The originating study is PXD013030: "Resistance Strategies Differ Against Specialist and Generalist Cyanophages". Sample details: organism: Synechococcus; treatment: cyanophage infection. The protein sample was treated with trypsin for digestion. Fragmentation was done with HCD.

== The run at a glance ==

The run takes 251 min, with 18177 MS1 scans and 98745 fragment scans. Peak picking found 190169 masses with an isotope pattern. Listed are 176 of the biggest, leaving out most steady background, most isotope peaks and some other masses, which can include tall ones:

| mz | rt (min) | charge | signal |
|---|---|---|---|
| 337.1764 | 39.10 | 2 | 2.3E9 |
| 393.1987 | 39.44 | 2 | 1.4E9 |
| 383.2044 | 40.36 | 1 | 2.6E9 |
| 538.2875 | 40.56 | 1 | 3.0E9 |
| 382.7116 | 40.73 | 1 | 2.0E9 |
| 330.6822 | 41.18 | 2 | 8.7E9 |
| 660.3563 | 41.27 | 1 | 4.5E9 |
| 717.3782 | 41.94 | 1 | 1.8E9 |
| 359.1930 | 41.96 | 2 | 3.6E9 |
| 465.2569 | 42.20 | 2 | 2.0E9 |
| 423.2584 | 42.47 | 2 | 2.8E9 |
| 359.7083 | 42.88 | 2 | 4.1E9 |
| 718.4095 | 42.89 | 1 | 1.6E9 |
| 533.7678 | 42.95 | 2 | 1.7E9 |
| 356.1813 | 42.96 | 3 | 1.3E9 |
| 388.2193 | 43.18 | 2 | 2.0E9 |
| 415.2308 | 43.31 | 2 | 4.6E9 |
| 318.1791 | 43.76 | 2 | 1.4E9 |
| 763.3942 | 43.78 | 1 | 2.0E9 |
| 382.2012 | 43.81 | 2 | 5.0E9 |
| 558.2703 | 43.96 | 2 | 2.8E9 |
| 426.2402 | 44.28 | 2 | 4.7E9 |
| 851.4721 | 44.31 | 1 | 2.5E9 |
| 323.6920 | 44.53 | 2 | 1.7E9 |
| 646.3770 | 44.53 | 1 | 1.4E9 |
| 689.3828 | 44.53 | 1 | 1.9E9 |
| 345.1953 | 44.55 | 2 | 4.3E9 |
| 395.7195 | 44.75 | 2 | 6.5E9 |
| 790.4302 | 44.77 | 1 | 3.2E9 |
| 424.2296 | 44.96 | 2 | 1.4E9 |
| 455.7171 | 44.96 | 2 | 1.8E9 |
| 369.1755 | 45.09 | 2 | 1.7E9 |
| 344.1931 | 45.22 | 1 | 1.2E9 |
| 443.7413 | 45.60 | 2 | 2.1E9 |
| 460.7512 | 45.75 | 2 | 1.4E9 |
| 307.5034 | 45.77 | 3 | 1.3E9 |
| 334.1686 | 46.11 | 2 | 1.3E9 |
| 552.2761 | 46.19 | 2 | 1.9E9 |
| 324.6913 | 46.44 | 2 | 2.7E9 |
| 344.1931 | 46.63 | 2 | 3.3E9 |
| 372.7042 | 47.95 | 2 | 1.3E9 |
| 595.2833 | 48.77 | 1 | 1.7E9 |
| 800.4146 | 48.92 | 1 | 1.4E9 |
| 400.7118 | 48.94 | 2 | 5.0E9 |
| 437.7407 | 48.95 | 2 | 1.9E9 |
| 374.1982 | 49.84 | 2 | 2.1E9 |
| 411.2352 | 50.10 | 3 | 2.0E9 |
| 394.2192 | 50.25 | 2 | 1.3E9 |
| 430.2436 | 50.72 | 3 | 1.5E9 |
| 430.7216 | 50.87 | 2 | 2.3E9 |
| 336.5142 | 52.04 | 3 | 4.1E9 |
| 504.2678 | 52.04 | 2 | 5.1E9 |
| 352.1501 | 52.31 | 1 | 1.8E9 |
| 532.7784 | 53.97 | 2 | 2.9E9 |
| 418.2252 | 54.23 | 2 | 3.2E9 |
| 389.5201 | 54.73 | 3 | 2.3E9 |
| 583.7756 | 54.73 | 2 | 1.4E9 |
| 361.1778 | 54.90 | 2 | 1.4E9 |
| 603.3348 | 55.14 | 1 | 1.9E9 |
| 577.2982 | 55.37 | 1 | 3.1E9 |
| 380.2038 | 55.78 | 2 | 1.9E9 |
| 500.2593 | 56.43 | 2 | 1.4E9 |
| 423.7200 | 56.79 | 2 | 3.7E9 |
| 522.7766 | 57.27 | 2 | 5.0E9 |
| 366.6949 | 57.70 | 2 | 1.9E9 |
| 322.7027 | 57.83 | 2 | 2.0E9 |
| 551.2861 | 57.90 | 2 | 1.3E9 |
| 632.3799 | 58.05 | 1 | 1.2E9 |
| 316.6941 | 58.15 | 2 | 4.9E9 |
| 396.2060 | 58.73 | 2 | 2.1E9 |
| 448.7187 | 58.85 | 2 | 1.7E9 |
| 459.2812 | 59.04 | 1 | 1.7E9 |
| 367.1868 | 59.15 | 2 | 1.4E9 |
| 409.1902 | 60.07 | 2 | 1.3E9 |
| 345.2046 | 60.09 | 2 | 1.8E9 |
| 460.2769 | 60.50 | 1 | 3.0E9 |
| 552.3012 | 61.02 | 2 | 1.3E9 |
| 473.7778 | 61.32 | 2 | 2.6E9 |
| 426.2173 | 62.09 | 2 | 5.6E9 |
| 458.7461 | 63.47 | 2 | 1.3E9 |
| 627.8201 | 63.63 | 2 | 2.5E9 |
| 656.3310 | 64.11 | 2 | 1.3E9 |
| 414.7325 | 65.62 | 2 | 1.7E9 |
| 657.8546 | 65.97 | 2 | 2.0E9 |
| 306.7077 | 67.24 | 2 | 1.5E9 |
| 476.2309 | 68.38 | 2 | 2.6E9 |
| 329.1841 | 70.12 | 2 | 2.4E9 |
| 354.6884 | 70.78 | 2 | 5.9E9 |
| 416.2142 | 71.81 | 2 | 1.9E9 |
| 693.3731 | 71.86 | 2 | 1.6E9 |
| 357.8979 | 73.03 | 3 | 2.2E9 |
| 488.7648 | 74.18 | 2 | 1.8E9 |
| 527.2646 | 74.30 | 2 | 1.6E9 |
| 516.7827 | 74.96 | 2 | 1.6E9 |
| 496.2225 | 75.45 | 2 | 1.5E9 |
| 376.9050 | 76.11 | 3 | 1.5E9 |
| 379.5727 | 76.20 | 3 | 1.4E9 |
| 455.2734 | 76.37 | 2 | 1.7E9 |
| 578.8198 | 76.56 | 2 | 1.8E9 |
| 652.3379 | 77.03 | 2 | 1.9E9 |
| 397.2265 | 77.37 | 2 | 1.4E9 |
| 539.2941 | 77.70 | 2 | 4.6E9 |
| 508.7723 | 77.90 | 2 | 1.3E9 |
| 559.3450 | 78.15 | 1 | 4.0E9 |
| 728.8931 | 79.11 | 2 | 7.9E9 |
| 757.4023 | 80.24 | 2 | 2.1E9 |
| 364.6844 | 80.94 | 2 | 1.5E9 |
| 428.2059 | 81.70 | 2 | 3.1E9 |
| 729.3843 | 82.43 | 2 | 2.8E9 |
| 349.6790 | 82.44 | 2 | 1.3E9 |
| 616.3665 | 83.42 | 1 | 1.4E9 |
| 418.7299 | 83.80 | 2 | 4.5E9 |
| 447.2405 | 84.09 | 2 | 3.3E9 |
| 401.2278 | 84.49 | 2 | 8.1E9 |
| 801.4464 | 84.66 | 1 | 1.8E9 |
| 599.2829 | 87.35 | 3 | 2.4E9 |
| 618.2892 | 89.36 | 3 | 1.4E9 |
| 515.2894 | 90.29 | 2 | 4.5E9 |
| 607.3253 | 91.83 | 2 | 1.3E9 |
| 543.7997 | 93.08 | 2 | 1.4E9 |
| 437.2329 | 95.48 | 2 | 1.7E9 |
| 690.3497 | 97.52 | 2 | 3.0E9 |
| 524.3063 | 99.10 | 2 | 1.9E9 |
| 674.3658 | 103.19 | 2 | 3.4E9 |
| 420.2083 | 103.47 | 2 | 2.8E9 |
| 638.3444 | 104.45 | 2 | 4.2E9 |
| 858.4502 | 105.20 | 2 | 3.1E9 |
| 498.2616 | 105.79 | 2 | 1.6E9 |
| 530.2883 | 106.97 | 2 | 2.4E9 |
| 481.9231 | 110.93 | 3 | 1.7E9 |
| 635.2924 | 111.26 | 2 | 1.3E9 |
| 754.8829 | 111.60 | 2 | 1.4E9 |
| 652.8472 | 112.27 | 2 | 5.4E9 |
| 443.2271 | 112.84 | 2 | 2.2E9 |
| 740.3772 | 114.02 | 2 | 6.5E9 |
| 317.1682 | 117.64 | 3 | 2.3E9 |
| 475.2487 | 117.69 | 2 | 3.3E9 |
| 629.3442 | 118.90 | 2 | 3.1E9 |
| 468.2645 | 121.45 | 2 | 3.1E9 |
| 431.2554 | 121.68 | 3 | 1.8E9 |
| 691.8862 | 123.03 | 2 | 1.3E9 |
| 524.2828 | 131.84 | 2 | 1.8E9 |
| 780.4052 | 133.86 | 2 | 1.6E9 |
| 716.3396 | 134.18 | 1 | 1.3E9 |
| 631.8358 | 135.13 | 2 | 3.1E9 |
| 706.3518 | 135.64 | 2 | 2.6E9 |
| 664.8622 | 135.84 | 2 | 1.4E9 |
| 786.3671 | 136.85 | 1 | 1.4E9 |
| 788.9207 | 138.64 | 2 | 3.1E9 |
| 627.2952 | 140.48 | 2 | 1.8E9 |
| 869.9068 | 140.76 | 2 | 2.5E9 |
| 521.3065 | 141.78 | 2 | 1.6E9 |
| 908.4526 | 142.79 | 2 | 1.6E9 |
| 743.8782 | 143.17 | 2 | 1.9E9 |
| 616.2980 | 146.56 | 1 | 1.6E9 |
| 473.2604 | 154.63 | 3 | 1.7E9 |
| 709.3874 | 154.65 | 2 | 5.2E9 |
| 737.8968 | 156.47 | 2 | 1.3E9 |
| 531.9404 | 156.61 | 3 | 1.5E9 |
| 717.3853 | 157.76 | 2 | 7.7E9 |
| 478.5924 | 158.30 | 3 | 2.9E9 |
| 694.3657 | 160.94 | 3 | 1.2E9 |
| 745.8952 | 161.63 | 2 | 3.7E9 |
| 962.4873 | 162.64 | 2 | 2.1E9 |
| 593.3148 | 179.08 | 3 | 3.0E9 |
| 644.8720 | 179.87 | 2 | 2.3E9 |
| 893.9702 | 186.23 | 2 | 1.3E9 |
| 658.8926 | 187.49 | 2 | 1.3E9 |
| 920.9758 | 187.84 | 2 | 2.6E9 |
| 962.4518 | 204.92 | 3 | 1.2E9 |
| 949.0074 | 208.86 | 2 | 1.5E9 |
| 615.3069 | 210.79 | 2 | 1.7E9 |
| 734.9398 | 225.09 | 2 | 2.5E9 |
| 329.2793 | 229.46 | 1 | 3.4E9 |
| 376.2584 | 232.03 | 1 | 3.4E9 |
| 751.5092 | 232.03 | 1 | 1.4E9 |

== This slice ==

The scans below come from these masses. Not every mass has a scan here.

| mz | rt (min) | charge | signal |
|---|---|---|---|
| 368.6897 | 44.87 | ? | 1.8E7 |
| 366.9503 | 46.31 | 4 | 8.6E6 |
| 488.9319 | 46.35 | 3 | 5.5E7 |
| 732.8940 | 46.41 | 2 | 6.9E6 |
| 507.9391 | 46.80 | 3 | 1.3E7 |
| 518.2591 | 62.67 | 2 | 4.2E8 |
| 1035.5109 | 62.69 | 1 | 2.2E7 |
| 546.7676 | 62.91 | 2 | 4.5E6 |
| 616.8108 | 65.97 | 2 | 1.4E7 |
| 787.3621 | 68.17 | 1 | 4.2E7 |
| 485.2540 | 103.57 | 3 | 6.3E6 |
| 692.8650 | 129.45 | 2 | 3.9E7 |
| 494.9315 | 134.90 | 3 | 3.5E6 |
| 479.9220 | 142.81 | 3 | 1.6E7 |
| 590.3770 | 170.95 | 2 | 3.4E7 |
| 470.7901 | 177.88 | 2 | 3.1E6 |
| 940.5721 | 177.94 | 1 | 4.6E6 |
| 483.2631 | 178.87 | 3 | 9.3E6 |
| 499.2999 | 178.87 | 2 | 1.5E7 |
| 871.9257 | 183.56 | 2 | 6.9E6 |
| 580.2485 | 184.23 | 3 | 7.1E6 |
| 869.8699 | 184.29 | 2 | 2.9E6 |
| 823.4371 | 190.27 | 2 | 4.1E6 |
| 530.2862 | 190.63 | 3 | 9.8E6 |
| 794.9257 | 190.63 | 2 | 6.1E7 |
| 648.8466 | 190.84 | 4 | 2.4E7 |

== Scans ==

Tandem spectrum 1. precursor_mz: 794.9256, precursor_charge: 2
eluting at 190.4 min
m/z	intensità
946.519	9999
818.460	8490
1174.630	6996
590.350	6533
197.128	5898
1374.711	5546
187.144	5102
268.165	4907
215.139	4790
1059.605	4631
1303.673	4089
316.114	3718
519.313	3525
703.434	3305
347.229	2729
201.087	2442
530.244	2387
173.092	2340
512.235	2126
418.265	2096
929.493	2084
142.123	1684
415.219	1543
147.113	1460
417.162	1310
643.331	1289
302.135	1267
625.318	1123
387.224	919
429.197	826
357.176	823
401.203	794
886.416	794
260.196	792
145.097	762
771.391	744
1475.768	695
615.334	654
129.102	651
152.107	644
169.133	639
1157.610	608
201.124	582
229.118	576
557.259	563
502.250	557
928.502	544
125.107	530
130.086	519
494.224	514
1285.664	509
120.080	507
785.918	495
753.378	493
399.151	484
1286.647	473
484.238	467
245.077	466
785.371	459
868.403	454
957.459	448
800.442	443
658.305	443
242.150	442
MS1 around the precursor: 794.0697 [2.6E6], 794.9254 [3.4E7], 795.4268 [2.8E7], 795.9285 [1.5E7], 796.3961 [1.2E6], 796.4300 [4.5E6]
Annotated peaks:
| m/z | ion |
|---|---|
| 946.519 | y9 |
| 818.460 | y8 |
| 1174.630 | y11 |
| 590.350 | y6 |
| 197.128 | b2-H2O |
| 1374.711 | y13 |
| 187.144 | a2 |
| 268.165 | b3-H2O |
| 215.139 | b2 |
| 1059.605 | y10 |
| 1303.673 | y12 |
| 316.114 | int AED |
| 519.313 | y5 |
| 703.434 | y7 |
| 347.229 | y3 |
| 201.087 | int AE |
| 530.244 | b5 |
| 173.092 | int TA |
| 512.235 | b5-H2O |
| 418.265 | y4 |
| 929.493 | y9-NH3 |
| 415.219 | b4 |
| 147.113 | y1 |
| 417.162 | int TAED |
| 643.331 | b6 |
| 302.135 | int TAE |
| 625.318 | b6-H2O |
| 387.224 | a4 |
| 429.197 | int AEDL |
| 357.176 | int DLQ |
| 401.203 | int DIAT |
| 886.416 | b8 |
| 260.196 | y2 |
| 145.097 | int TA-CO |
| 771.391 | b7 |
| 1475.768 | y14 |
| 615.334 | a6 |
| 129.102 | y1-H2O |
| 1157.610 | y11-NH3 |
| 201.124 | int SL |
| 229.118 | int DL |
| 502.250 | a5 |
| 928.502 | y9-H2O |
| 130.086 | y1-NH3 |
| 1285.664 | y12-H2O |
| 785.918 | prec-H2O++ |
| 753.378 | b7-H2O |
| 1286.647 | y12-NH3 |
| 245.077 | int ED |
| 868.403 | b8-H2O |
| 242.150 | int LQ |
Proposed peptide: LTAEDLQDIATASLK
Assignment confidence: almost certain, 99%

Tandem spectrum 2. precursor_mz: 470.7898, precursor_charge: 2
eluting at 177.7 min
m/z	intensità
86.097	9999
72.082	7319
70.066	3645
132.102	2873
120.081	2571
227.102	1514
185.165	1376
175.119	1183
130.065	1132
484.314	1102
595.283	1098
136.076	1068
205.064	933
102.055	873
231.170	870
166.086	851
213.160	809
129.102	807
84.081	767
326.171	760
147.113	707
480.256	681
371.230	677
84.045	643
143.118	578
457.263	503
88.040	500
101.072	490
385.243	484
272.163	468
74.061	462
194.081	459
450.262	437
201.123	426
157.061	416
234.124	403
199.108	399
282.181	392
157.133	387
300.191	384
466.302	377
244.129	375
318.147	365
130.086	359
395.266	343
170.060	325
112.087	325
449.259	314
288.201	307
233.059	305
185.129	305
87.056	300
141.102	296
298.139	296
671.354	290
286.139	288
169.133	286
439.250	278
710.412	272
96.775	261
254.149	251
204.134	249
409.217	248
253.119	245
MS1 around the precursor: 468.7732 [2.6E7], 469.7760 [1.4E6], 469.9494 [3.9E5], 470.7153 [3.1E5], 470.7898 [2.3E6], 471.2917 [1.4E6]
Annotated peaks:
| m/z | ion |
|---|---|
| 86.097 | Imm-L/I |
| 72.082 | Imm-V |
| 70.066 | Imm-P |
| 132.102 | y1 |
| 227.102 | int PE |
| 185.165 | a2 |
| 484.314 | b5 |
| 102.055 | Imm-E |
| 231.170 | y2 |
| 213.160 | b2 |
| 326.171 | int PEV |
| 371.230 | int VSLA |
| 84.045 | Imm-E-H2O |
| 457.263 | y4 |
| 272.163 | int SLA |
| 201.123 | int SL |
| 199.108 | int PE-CO |
| 282.181 | b3-H2O |
| 157.133 | int LA-CO |
| 300.191 | b3 |
| 466.302 | b5-H2O |
| 395.266 | b4-H2O |
| 185.129 | int LA |
| 298.139 | int APE |
| 710.412 | b7 |
| 254.149 | int SLA-H2O |
Proposed peptide: IVSLAPEVI
Assignment confidence: highly likely, 85%
Alternatives: IVSLAPEVL - less likely, 15%
The sequence fits with Ile and with Leu.

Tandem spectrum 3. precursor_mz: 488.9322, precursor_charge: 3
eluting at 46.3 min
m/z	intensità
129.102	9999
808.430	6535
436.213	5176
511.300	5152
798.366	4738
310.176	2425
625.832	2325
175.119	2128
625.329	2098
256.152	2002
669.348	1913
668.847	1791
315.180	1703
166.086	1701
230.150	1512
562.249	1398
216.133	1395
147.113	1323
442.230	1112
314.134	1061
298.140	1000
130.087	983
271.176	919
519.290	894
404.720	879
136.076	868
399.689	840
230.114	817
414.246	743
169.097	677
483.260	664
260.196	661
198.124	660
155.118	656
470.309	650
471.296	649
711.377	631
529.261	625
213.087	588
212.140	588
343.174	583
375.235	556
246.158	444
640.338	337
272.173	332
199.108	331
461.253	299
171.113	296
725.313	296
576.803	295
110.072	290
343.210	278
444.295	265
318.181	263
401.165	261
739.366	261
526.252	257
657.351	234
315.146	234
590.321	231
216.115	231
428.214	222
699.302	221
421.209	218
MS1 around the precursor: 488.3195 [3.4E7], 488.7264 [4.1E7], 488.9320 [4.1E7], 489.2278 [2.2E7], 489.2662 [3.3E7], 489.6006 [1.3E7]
Annotated peaks:
| m/z | ion |
|---|---|
| 808.430 | y8 |
| 511.300 | y5 |
| 625.832 | y12++ isotope |
| 175.119 | y1 |
| 625.329 | y12++ |
| 256.152 | y5++ |
| 669.348 | y13++ isotope |
| 668.847 | y13++ |
| 216.133 | b2 |
| 442.230 | int PDTK |
| 314.134 | int PDT |
| 298.140 | int PAE |
| 519.290 | y10++ |
| 404.720 | y8++ |
| 414.246 | y4 |
| 483.260 | prec-NH3+++ |
| 198.124 | b2-H2O |
| 711.377 | y7 |
| 529.261 | b5 |
| 640.338 | y6 |
| 272.173 | y2 |
| 199.108 | b2-NH3 |
| 576.803 | y11++ |
| 343.210 | y3 |
| 401.165 | int SPDT |
| 657.351 | b6 |
| 428.214 | b4 |
Proposed peptide: KSPDTKPAEPAAPR
Assignment confidence: almost certain, 99%

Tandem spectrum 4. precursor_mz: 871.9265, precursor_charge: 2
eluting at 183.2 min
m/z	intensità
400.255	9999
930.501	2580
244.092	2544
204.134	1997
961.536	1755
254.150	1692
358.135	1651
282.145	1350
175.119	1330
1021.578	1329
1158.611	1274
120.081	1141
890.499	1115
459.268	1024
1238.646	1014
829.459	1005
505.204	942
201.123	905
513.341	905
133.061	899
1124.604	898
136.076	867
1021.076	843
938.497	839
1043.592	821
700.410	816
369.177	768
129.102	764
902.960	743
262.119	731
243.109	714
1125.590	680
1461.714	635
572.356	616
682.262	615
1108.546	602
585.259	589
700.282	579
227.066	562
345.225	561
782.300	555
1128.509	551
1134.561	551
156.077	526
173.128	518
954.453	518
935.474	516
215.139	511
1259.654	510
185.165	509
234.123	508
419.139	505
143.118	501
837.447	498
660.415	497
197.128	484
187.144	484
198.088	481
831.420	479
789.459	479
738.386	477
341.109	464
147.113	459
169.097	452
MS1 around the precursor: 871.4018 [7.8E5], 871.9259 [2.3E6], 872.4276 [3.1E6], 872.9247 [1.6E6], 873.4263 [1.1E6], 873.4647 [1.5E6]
Annotated peaks: no assignments
Proposed peptide: no peptide assigned

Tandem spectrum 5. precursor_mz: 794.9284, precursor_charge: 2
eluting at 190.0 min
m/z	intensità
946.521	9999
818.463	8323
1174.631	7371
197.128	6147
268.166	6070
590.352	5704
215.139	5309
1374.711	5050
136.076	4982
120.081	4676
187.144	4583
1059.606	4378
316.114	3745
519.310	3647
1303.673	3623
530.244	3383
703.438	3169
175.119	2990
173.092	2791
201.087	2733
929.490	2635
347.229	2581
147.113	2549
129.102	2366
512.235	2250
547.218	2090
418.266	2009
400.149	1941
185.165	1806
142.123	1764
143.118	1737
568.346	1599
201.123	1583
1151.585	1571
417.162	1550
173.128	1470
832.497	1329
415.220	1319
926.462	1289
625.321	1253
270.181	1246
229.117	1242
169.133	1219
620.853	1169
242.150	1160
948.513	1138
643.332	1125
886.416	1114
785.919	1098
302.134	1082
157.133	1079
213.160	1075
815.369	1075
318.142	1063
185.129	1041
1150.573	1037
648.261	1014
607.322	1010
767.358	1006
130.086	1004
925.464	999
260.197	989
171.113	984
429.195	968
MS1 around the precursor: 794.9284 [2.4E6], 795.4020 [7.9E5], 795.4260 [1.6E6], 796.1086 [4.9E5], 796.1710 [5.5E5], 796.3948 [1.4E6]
Same precursor as scan 1 and at about the same time. Recurring here: that scan's y6, y7, y8, y9, y10, y11, y12 and y13.
Annotated peaks:
| m/z | ion |
|---|---|
| 946.521 | y9 |
| 818.463 | y8 |
| 1174.631 | y11 |
| 197.128 | b2-H2O |
| 268.166 | b3-H2O |
| 590.352 | y6 |
| 215.139 | b2 |
| 1374.711 | y13 |
| 187.144 | a2 |
| 1059.606 | y10 |
| 316.114 | int AED |
| 519.310 | y5 |
| 1303.673 | y12 |
| 530.244 | b5 |
| 703.438 | y7 |
| 173.092 | int TA |
| 201.087 | int AE |
| 929.490 | y9-NH3 |
| 347.229 | y3 |
| 147.113 | y1 |
| 129.102 | y1-H2O |
| 512.235 | b5-H2O |
| 418.266 | y4 |
| 201.123 | int SL |
| 417.162 | int TAED |
| 173.128 | int SL-CO |
| 415.220 | b4 |
| 625.321 | b6-H2O |
| 229.117 | int DL |
| 242.150 | int LQ |
| 643.332 | b6 |
| 886.416 | b8 |
| 785.919 | prec-H2O++ |
| 302.134 | int TAE |
| 157.133 | int IA-CO |
| 185.129 | int IA |
| 130.086 | y1-NH3 |
| 260.197 | y2 |
| 429.195 | int AEDL |
Proposed peptide: LTAEDLQDIATASLK
Assignment confidence: almost certain, 99%

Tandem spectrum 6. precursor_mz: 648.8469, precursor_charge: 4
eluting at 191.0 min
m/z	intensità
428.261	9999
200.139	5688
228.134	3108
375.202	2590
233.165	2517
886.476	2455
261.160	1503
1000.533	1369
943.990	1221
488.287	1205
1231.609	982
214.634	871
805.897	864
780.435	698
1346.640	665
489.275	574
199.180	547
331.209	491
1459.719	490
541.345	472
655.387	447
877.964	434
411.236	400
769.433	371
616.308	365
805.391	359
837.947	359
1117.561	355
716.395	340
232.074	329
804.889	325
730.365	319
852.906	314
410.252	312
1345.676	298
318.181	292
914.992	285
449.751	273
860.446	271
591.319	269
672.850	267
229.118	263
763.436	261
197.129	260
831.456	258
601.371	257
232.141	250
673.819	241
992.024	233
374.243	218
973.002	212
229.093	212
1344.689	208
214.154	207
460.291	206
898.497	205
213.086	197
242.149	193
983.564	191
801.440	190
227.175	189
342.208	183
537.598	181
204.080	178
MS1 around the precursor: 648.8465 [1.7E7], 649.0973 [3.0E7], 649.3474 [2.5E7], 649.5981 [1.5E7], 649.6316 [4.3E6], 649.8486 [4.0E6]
Annotated peaks: no assignments
Proposed peptide: none found

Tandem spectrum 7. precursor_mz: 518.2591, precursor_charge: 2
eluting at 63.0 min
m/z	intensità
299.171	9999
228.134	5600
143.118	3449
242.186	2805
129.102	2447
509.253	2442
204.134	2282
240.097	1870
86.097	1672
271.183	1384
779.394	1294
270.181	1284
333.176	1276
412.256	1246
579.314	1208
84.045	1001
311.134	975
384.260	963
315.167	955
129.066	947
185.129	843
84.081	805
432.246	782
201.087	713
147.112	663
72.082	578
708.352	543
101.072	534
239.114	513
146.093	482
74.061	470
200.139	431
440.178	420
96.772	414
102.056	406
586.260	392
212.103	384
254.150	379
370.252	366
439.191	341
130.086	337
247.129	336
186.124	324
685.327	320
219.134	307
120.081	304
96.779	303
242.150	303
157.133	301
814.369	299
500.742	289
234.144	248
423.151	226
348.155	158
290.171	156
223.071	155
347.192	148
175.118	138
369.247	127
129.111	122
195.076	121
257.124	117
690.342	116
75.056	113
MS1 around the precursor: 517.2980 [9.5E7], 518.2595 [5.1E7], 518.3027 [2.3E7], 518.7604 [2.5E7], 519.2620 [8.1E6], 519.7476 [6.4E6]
Annotated peaks:
| m/z | ion |
|---|---|
| 129.102 | y1-H2O |
| 509.253 | prec-H2O++ |
| 204.134 | y2 |
| 240.097 | b2-NH3 |
| 779.394 | y7 |
| 333.176 | y3 |
| 579.314 | y5 |
| 84.045 | Imm-E-H2O |
| 311.134 | b3-NH3 |
| 315.167 | y3-H2O |
| 84.081 | Imm-K-NH3 |
| 432.246 | y4 |
| 147.112 | y1 |
| 72.082 | Imm-V |
| 708.352 | y6 |
| 101.072 | a1 |
| 239.114 | b2-H2O |
| 440.178 | b4-NH3 |
| 102.056 | Imm-E |
| 586.260 | b5-H2O |
| 439.191 | b4-H2O |
| 130.086 | y1-NH3 |
| 186.124 | y2-H2O |
| 685.327 | b6-H2O |
| 120.081 | Imm-F |
| 814.369 | b7-H2O |
| 348.155 | int AEF |
| 257.124 | b2 |
| 690.342 | y6-H2O |
Proposed peptide: QQAEFVEGK
Assignment confidence: almost certain, 99%

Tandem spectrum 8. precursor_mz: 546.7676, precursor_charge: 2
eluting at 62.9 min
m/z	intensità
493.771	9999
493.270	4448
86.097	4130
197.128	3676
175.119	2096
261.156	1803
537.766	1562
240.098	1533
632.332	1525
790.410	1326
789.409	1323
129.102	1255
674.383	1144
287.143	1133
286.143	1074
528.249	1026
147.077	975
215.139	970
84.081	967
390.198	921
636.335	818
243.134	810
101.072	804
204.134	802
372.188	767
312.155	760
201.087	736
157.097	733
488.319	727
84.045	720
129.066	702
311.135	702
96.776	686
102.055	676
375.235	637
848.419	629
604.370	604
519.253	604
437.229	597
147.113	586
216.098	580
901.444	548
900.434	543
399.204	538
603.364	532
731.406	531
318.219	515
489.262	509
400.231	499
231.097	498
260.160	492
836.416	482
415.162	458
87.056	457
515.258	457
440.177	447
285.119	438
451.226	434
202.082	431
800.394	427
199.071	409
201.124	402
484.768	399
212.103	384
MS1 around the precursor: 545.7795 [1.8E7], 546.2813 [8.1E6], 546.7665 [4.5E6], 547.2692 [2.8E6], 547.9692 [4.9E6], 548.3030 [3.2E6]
Annotated peaks:
| m/z | ion |
|---|---|
| 537.766 | prec-H2O++ |
| 240.098 | b2-NH3 |
| 129.102 | y1-H2O |
| 84.081 | Imm-K-NH3 |
| 390.198 | y3 |
| 636.335 | y5 |
| 101.072 | a1 |
| 204.134 | y2 |
| 372.188 | y3-H2O |
| 84.045 | Imm-E-H2O |
| 311.135 | b3-NH3 |
| 102.055 | Imm-E |
| 147.113 | y1 |
| 489.262 | y4 |
| 836.416 | y7 |
| 440.177 | b4-NH3 |
Proposed peptide: QQAEFVE[Carbamidomethyl]GK
Assignment confidence: less likely, 35%

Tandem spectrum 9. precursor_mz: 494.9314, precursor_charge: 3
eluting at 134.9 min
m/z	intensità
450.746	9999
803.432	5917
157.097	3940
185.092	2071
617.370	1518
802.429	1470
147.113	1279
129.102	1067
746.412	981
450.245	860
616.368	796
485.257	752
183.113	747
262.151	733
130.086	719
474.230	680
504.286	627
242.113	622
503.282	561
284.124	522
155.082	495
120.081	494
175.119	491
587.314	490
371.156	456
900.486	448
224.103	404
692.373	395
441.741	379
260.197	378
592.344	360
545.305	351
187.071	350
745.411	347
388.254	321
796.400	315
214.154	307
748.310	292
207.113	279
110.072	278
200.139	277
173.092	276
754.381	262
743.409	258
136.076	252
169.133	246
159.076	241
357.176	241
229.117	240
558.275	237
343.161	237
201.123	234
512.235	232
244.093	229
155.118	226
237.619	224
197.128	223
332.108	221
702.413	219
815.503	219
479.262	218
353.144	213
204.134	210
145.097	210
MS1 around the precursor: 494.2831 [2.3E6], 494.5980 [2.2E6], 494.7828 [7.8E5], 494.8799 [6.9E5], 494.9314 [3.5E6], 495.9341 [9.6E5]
Annotated peaks:
| m/z | ion |
|---|---|
| 262.151 | y2 |
| 474.230 | y4 |
| 175.119 | y1 |
| 587.314 | y5 |
| 592.344 | b5 |
| 796.400 | b7 |
| 110.072 | Imm-H |
| 743.409 | y7 |
| 558.275 | y10-NH3++ |
| 237.619 | y4++ |
| 479.262 | b4 |
Proposed peptide: HLVELM[Oxidation]GVLPDSR isolated at M+1
Assignment confidence: more likely than not, 75%

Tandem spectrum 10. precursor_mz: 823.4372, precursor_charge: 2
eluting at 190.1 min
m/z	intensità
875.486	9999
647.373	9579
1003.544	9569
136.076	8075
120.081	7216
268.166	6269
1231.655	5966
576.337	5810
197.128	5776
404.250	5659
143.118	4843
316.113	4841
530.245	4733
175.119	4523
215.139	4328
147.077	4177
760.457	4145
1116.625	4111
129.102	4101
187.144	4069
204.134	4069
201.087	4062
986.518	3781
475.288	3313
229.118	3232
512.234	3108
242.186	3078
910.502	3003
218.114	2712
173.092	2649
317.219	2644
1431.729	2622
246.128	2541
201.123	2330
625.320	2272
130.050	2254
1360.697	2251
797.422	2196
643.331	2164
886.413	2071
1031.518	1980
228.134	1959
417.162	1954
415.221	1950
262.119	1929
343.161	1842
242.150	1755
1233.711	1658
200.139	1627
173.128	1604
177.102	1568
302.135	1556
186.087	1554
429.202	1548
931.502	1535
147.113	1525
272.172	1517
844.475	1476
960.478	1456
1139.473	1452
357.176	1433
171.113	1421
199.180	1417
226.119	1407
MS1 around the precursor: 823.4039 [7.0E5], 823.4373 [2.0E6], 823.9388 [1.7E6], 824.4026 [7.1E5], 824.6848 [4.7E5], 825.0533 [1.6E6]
Annotated peaks: no assignments
Proposed peptide: unknown

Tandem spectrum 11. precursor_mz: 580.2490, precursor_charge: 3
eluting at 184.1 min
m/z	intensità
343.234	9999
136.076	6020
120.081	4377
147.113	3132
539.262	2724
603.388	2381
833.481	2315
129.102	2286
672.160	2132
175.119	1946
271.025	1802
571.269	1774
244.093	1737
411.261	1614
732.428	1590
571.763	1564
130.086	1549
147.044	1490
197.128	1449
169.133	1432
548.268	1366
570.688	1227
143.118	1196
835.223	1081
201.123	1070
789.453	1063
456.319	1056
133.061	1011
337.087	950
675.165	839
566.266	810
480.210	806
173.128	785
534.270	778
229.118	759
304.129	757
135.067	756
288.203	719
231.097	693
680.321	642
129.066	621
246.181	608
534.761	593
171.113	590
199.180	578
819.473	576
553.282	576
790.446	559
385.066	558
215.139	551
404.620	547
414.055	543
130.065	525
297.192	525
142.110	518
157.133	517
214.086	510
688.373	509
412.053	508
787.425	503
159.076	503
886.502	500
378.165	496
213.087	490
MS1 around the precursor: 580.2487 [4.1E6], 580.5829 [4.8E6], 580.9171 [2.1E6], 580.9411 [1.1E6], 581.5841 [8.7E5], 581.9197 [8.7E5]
Annotated peaks:
| m/z | ion |
|---|---|
| 343.234 | y3 |
| 136.076 | Imm-Y |
| 120.081 | Imm-F |
| 147.113 | y1 |
| 603.388 | y5 |
| 833.481 | y7 |
| 129.102 | y1-H2O |
| 672.160 | b5 |
| 732.428 | y6 |
| 130.086 | y1-NH3 |
| 197.128 | int PV |
| 169.133 | int PV-CO |
| 835.223 | b6 |
| 456.319 | y4 |
| 231.097 | int TE |
| 246.181 | y2 |
| 886.502 | y8-H2O |
| 378.165 | int TEF |
| 213.087 | int TE-H2O |
Proposed peptide: DQNFNYATEFIPVK with an iron(III) ion in place of three protons (+52.911 Da); the site is not settled
Assignment confidence: highly likely, 90%

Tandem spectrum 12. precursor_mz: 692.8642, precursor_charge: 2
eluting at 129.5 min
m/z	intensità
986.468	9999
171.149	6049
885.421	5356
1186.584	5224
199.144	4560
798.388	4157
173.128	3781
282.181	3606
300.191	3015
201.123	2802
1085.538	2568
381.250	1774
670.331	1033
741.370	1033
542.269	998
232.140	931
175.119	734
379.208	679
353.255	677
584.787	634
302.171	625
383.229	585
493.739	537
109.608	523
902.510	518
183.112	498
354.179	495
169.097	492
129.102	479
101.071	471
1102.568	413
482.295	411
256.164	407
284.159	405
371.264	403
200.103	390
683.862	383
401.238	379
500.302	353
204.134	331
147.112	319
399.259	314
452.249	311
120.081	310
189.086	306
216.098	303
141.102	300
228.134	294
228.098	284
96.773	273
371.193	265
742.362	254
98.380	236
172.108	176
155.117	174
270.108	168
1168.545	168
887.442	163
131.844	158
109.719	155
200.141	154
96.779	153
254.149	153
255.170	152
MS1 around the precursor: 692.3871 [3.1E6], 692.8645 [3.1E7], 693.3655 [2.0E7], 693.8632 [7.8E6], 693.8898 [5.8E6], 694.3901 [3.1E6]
Annotated peaks:
| m/z | ion |
|---|---|
| 986.468 | y9 |
| 171.149 | a2 |
| 885.421 | y8 |
| 1186.584 | y11 |
| 199.144 | b2 |
| 798.388 | y7 |
| 173.128 | int VT-CO |
| 282.181 | b3-H2O |
| 300.191 | b3 |
| 201.123 | int VT |
| 1085.538 | y10 |
| 381.250 | b4-H2O |
| 670.331 | y5 |
| 741.370 | y6 |
| 542.269 | y4 |
| 232.140 | y2 |
| 175.119 | y1 |
| 379.208 | y3 |
| 584.787 | y11-H2O++ |
| 302.171 | int TVT |
| 493.739 | y9++ |
| 183.112 | int VT-H2O |
| 101.071 | Imm-Q |
| 482.295 | b5-H2O |
| 284.159 | int TVT-H2O |
| 371.264 | a4 |
| 200.103 | int AQ |
| 683.862 | prec-H2O++ |
| 401.238 | int VTVT |
| 500.302 | b5 |
| 399.259 | b4 |
| 120.081 | Imm-F |
| 189.086 | int TS |
| 216.098 | int SGA |
| 172.108 | int AQ-CO |
Proposed peptide: VVTVTSGAQYFGR
Assignment confidence: almost certain, 99%

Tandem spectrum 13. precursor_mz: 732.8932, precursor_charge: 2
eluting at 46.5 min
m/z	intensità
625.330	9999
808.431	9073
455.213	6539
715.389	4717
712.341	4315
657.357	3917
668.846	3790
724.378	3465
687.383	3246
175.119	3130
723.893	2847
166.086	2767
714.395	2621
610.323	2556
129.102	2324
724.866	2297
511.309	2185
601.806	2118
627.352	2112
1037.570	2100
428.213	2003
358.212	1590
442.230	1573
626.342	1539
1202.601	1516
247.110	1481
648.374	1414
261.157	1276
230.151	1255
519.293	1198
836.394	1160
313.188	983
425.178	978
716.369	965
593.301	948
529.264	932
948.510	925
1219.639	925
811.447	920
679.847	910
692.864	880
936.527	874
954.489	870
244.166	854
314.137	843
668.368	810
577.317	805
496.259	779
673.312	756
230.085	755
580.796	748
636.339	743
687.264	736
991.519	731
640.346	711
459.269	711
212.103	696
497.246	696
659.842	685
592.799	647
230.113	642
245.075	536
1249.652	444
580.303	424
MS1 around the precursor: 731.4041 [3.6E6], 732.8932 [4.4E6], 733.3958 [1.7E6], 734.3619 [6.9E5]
The same neutral mass as scan 3, in a different charge state and at about the same time. The peaks in common include that scan's b5, b6, y1, y6, y8, y10++, y12++ and y13++.
Annotated peaks:
| m/z | ion |
|---|---|
| 625.330 | y12++ |
| 808.431 | y8 |
| 657.357 | b6 |
| 668.846 | y13++ |
| 724.378 | prec-NH3++ |
| 175.119 | y1 |
| 723.893 | prec-H2O++ |
| 610.323 | int PDTKPA |
| 1037.570 | y10 |
| 428.213 | b4 |
| 442.230 | int PDTK |
| 230.151 | int TK |
| 519.293 | y10++ |
| 313.188 | b3 |
| 529.264 | b5 |
| 936.527 | y9 |
| 954.489 | b9 |
| 314.137 | int PDT |
| 640.346 | y6 |
| 659.842 | y13-H2O++ |
| 1249.652 | y12 |
Proposed peptide: KSPDTKPAEPAAPR
Assignment confidence: almost certain, 99%

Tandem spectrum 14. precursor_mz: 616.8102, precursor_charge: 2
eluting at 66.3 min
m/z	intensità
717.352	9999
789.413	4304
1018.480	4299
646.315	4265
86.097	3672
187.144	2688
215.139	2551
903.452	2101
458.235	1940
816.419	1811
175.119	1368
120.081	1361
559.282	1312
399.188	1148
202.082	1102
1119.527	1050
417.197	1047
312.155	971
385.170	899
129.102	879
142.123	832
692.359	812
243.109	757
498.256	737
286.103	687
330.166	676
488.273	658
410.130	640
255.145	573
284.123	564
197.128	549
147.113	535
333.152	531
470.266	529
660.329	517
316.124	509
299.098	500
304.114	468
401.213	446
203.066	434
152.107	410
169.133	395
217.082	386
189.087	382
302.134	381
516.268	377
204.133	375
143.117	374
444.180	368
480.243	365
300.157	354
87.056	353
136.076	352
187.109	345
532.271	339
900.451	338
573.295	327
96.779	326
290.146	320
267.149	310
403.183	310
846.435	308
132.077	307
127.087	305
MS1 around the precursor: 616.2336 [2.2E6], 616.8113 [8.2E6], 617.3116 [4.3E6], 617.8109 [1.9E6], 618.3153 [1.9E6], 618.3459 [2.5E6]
Annotated peaks:
| m/z | ion |
|---|---|
| 717.352 | y7 |
| 1018.480 | y10 |
| 646.315 | y6 |
| 86.097 | Imm-L/I |
| 187.144 | a2 |
| 215.139 | b2 |
| 903.452 | y9 |
| 458.235 | y4 |
| 816.419 | y8 |
| 175.119 | y1 |
| 559.282 | y5 |
| 399.188 | b4-H2O |
| 1119.527 | y11 |
| 417.197 | b4 |
| 312.155 | b3-H2O |
| 385.170 | int TGPE |
| 498.256 | b5-H2O |
| 286.103 | int TDS-H2O |
| 330.166 | b3 |
| 488.273 | a5 |
| 284.123 | int GPE |
| 197.128 | b2-H2O |
| 304.114 | int TDS |
| 401.213 | y3 |
| 203.066 | int DS |
| 217.082 | int TD |
| 189.087 | int ST |
| 302.134 | int DSV |
| 516.268 | b5 |
| 187.109 | int SV |
| 403.183 | int TDSV |
Proposed peptide: LTDSVASTGPER
Assignment confidence: almost certain, 99%

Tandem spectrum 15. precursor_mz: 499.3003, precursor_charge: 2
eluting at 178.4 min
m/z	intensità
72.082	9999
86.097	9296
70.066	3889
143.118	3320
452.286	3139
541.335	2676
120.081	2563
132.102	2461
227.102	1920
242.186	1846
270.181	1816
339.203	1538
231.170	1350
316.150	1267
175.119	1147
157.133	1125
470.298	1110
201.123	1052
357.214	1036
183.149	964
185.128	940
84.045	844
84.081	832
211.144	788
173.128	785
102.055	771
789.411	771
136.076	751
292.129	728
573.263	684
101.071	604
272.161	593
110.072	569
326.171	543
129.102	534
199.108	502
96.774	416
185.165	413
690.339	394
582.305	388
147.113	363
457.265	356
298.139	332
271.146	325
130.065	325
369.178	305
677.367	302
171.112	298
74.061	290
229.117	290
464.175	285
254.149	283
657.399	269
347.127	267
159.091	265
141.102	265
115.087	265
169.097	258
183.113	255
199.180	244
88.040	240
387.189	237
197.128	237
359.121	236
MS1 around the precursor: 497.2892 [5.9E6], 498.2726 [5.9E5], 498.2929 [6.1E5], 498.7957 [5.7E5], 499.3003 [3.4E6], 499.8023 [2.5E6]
Against scan 2, the neutral mass is about 57.02 Da heavier. The peaks in common include scan 2's y1, y2 and y4. Moved by the same mass: that scan's b2 to 270.181, b3 to 357.214, b5 to 541.335.
Annotated peaks:
| m/z | ion |
|---|---|
| 72.082 | Imm-V |
| 86.097 | Imm-L/I |
| 70.066 | Imm-P |
| 143.118 | a1 |
| 452.286 | b4-H2O |
| 541.335 | b5 |
| 132.102 | y1 |
| 227.102 | int PE |
| 242.186 | a2 |
| 270.181 | b2 |
| 339.203 | b3-H2O |
| 231.170 | y2 |
| 157.133 | int LA-CO |
| 470.298 | b4 |
| 201.123 | int SL |
| 357.214 | b3 |
| 185.128 | int LA |
| 84.045 | Imm-E-H2O |
| 173.128 | int SL-CO |
| 102.055 | Imm-E |
| 272.161 | int SLA |
| 326.171 | int PEV |
| 199.108 | int PE-CO |
| 457.265 | y4 |
| 298.139 | int APE |
| 171.112 | b1 |
| 229.117 | int EV |
| 254.149 | int SLA-H2O |
| 141.102 | int AP-CO |
| 169.097 | int AP |
| 183.113 | int SL-H2O |
Proposed peptide: [Carbamidomethyl]-IVSLAPEVI
Assignment confidence: highly likely, 85%

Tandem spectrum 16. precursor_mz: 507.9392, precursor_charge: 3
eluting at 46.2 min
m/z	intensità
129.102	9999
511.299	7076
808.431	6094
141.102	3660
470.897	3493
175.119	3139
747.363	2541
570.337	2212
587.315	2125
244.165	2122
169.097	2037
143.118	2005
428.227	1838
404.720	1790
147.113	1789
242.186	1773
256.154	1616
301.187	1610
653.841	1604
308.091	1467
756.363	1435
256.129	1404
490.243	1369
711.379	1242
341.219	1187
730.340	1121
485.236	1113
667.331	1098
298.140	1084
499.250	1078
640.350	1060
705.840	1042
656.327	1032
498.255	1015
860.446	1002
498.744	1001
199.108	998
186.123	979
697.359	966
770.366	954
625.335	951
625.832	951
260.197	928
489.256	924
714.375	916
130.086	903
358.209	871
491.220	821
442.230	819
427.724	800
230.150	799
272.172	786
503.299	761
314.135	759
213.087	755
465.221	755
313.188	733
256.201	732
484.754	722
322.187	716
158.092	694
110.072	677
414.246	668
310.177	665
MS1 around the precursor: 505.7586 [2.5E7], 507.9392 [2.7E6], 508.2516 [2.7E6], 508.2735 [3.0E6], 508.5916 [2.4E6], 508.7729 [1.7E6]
Relative to scan 3, the neutral mass is about 57.02 Da heavier. Recurring here: scan 3's y1, y2, y4, y5, y5++, y7, y8 and y8++. Moved by the same mass, divided by the ion's charge: scan 3's b4 to 485.236, b6 to 714.375, y12++ to 653.841, y13++ to 697.359.
Annotated peaks:
| m/z | ion |
|---|---|
| 511.299 | y5 |
| 808.431 | y8 |
| 175.119 | y1 |
| 404.720 | y8++ |
| 256.154 | y5++ |
| 653.841 | y12++ |
| 711.379 | y7 |
| 485.236 | b4 |
| 298.140 | int PAE |
| 499.250 | int PD[Carbamidomethyl]TK |
| 199.108 | b2-NH3 |
| 697.359 | y13++ |
| 714.375 | b6 |
| 272.172 | y2 |
| 313.188 | b3 |
| 158.092 | y1-NH3 |
| 414.246 | y4 |
Proposed peptide: KSPD[Carbamidomethyl]TKPAEPAAPR
Assignment confidence: more likely than not, 70%
Alternatives: KSPDTK[Carbamidomethyl]PAEPAAPR - less likely, 10%
Too few site-determining ions to place the modification firmly.

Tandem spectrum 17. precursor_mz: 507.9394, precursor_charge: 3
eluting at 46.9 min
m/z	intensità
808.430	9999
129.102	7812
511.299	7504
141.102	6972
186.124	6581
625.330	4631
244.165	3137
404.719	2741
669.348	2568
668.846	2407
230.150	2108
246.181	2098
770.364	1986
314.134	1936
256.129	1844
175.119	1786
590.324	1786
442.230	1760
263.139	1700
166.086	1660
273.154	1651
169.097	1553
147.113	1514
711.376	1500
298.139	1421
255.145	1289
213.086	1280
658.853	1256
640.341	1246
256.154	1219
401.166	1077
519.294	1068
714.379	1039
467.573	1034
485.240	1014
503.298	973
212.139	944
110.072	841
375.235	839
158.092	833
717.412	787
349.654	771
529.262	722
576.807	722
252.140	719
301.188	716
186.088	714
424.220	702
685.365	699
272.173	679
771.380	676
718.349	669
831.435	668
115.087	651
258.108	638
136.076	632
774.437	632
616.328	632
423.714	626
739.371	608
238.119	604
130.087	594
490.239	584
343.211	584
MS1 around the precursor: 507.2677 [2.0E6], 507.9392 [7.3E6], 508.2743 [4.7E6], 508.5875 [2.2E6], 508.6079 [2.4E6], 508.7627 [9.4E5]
Relative to scan 3, this peptide measures about 57.02 Da heavier. Recurring here: that scan's y6, y7, y8, y8++, y10++, y11++, y12++ and y13++. Shifted by that mass: that scan's b2 to 273.154, b4 to 485.240, b6 to 714.379.
Annotated peaks:
| m/z | ion |
|---|---|
| 808.430 | y8 |
| 511.299 | y5 |
| 141.102 | int PA-CO |
| 186.124 | b1 |
| 625.330 | y12++ |
| 404.719 | y8++ |
| 669.348 | y13++ isotope |
| 668.846 | y13++ |
| 230.150 | int TK |
| 314.134 | int PDT |
| 256.129 | b2-NH3 |
| 175.119 | y1 |
| 442.230 | int PDTK |
| 273.154 | b2 |
| 169.097 | int PA |
| 711.376 | y7 |
| 298.139 | int PAE |
| 255.145 | b2-H2O |
| 213.086 | int PD |
| 640.341 | y6 |
| 256.154 | y5++ |
| 401.166 | int SPDT |
| 519.294 | y10++ |
| 714.379 | b6 |
| 485.240 | b4 |
| 212.139 | int TK-H2O |
| 158.092 | y1-NH3 |
| 576.807 | y11++ |
| 272.173 | y2 |
| 616.328 | y12-H2O++ |
| 343.211 | y3 |
Proposed peptide: [Carbamidomethyl]-KSPDTKPAEPAAPR
Assignment confidence: more likely than not, 65%
Alternatives: K[Carbamidomethyl]SPDTKPAEPAAPR - less likely, 25%
Too few site-determining ions to place the modification firmly.

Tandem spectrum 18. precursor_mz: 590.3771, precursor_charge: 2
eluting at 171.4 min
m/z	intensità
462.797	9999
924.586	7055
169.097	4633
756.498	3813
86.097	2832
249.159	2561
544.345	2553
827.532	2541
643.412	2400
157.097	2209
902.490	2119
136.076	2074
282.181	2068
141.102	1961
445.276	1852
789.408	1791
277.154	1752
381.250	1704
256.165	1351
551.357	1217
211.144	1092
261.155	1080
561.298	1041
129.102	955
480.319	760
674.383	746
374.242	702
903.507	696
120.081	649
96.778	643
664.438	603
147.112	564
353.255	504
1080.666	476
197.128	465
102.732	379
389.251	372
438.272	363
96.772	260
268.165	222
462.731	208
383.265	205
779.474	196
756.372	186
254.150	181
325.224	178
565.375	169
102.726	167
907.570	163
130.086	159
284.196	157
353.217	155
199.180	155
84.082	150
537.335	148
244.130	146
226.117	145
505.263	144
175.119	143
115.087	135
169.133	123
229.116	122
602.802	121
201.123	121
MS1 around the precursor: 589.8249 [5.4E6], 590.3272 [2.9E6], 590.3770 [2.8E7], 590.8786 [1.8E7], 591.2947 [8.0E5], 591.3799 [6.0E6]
Annotated peaks:
| m/z | ion |
|---|---|
| 462.797 | y9++ |
| 924.586 | y9 |
| 169.097 | int PA |
| 756.498 | y7 |
| 86.097 | Imm-L/I |
| 544.345 | y5 |
| 827.532 | y8 |
| 643.412 | y6 |
| 157.097 | b2 |
| 282.181 | int PAL |
| 141.102 | int PA-CO |
| 445.276 | y4 |
| 381.250 | int VPAL |
| 256.165 | b3 |
| 551.357 | int PALVVA |
| 261.155 | y2 |
| 129.102 | a2 |
| 480.319 | int PALVV |
| 374.242 | y3 |
| 147.112 | y1 |
| 1080.666 | y11 |
| 197.128 | int VP |
| 268.165 | int VPA |
| 383.265 | int ALVV |
| 254.150 | int GVP |
| 325.224 | a4 |
| 130.086 | y1-NH3 |
| 284.196 | int ALV |
| 353.217 | b4 |
| 84.082 | Imm-K-NH3 |
| 537.335 | b6 |
| 244.130 | y2-NH3 |
| 169.133 | int VP-CO |
Proposed peptide: VGVPALVVALNK
Assignment confidence: almost certain, 99%

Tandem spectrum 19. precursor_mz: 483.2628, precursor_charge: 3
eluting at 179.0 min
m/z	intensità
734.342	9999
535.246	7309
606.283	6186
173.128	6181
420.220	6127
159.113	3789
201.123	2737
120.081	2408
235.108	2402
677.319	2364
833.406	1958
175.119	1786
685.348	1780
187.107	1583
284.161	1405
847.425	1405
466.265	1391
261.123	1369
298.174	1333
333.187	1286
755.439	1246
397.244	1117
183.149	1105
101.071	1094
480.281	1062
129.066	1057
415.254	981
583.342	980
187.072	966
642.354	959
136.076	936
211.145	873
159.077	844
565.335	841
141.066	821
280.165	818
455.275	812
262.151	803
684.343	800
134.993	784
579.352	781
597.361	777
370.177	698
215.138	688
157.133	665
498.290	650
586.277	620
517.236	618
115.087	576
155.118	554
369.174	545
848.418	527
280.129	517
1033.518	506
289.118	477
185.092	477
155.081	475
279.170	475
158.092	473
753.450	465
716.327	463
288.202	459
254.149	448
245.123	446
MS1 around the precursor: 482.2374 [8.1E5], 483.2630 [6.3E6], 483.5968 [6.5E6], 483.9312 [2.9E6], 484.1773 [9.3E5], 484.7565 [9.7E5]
Annotated peaks: no assignments
Proposed peptide: unknown

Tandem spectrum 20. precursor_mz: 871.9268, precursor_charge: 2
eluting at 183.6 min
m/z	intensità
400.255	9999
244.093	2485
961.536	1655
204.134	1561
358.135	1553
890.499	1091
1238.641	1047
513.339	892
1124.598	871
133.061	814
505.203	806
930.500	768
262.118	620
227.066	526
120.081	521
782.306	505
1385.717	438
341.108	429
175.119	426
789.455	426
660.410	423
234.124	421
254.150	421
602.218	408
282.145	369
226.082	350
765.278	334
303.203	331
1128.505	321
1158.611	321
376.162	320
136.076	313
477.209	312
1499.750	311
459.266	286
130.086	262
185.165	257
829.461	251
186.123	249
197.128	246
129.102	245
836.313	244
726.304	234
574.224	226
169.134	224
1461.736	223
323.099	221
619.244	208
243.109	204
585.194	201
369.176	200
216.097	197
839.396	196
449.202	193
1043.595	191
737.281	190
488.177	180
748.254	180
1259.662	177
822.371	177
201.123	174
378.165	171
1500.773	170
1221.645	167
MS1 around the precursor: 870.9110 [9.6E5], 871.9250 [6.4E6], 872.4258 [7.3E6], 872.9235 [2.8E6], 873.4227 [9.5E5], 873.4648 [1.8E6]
Annotated peaks: no assignments
Proposed peptide: unassigned

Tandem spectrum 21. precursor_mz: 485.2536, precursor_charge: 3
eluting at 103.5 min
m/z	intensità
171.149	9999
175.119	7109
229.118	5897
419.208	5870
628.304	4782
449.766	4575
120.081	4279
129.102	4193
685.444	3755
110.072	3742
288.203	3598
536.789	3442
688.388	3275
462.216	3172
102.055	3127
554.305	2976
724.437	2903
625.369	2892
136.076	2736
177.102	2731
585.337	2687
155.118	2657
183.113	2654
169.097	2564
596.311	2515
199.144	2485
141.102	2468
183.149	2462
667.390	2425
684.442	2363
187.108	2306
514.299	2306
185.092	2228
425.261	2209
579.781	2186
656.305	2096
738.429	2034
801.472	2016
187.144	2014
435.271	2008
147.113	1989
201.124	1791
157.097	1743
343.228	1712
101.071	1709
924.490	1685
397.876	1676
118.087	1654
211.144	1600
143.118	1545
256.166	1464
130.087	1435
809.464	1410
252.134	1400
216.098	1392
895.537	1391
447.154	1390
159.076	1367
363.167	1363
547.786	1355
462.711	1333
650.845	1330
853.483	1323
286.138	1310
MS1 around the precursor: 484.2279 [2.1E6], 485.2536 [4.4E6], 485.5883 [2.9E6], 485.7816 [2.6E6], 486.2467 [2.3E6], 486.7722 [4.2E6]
Annotated peaks:
| m/z | ion |
|---|---|
| 171.149 | a2 |
| 175.119 | y1 |
| 419.208 | y11+++ |
| 628.304 | y11++ |
| 110.072 | Imm-H |
| 288.203 | y2 |
| 102.055 | Imm-E |
| 554.305 | y4 |
| 596.311 | y11-CH4SO++ |
| 199.144 | b2 |
| 667.390 | y5 |
| 425.261 | y3 |
| 579.781 | y10++ |
| 738.429 | y6 |
| 924.490 | y8 |
| 256.166 | int AAL |
| 809.464 | y7 |
| 447.154 | int PSM[Oxidation]D |
| 547.786 | y10-CH4SO++ |
Proposed peptide: VVPSM[Oxidation]DAALEHIR
Assignment confidence: almost certain, 99%

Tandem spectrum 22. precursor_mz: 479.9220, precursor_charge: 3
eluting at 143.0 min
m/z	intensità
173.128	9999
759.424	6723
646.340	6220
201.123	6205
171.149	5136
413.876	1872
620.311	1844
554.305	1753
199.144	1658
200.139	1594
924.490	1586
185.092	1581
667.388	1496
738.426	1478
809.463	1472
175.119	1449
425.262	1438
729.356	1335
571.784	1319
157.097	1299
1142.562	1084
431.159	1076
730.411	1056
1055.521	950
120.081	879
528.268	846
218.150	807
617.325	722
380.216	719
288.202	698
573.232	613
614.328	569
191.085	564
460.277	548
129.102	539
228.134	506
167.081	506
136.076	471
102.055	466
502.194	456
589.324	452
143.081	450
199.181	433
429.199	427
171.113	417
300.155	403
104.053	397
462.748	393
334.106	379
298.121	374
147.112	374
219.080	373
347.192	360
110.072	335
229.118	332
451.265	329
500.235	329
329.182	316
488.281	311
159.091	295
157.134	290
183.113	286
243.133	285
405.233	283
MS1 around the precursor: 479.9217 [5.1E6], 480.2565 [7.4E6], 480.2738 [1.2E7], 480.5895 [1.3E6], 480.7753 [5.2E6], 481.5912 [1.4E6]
Relative to scan 21, this peptide measures about 15.99 Da lighter. Shared peaks include that scan's y1, y2, y3, y4, y5, y6, y7 and y8. Shifted by that mass, divided by the ion's charge: that scan's y10++ to 571.784, y11++ to 620.311, y11+++ to 413.876.
Annotated peaks:
| m/z | ion |
|---|---|
| 171.149 | a2 |
| 413.876 | y11+++ |
| 620.311 | y11++ |
| 554.305 | y4 |
| 199.144 | b2 |
| 924.490 | y8 |
| 667.388 | y5 |
| 738.426 | y6 |
| 809.463 | y7 |
| 175.119 | y1 |
| 425.262 | y3 |
| 571.784 | y10++ |
| 1142.562 | y10 |
| 431.159 | int PSMD |
| 1055.521 | y9 |
| 528.268 | y9++ |
| 288.202 | y2 |
| 573.232 | int PSMDAA |
| 102.055 | Imm-E |
| 502.194 | int PSMDA |
| 104.053 | Imm-M |
| 462.748 | y8++ |
| 334.106 | int SMD |
| 110.072 | Imm-H |
| 405.233 | y7++ |
Proposed peptide: VVPSMDAALEHIR
Assignment confidence: almost certain, 99%
Probably mixed in: SLIGELEAK, 2+, precursor 480.27. Ions: y1 147.112, b2 201.123, y2 218.150, y3 347.192, y4 460.277, y6 646.340, y7 759.424

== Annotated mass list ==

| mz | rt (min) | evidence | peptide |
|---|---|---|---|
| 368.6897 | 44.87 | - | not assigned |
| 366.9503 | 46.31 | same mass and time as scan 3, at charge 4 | KSPDTKPAEPAAPR |
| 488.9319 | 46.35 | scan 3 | KSPDTKPAEPAAPR |
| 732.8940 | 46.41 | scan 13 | KSPDTKPAEPAAPR |
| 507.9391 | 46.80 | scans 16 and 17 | KSPD[Carbamidomethyl]TKPAEPAAPR (site uncertain) |
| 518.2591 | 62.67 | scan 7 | QQAEFVEGK |
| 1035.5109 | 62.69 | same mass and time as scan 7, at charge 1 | QQAEFVEGK |
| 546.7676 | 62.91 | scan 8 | QQAEFVE[Carbamidomethyl]GK (only a guess) |
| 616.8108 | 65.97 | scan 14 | LTDSVASTGPER |
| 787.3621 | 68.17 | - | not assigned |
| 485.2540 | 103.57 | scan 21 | VVPSM[Oxidation]DAALEHIR |
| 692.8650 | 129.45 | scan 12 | VVTVTSGAQYFGR |
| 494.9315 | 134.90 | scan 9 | HLVELM[Oxidation]GVLPDSR isolated at M+1 (uncertain) |
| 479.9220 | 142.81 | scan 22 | VVPSMDAALEHIR |
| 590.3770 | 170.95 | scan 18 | VGVPALVVALNK |
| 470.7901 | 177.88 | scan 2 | IVSLAPEVI |
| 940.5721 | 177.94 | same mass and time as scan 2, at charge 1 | IVSLAPEVI |
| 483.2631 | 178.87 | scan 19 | not assigned |
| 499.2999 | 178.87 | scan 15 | [Carbamidomethyl]-IVSLAPEVI |
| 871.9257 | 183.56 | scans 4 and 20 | not assigned |
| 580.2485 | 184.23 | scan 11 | DQNFNYATEFIPVK plus an iron(III) ion in place of three protons (+52.911 Da), site not determined |
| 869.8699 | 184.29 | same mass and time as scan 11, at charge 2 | DQNFNYATEFIPVK and an iron(III) ion in place of three protons (+52.911 Da), position not fixed by the fragments |
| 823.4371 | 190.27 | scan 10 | not assigned |
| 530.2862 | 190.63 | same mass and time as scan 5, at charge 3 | LTAEDLQDIATASLK |
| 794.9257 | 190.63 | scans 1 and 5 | LTAEDLQDIATASLK |
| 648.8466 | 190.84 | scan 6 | not assigned |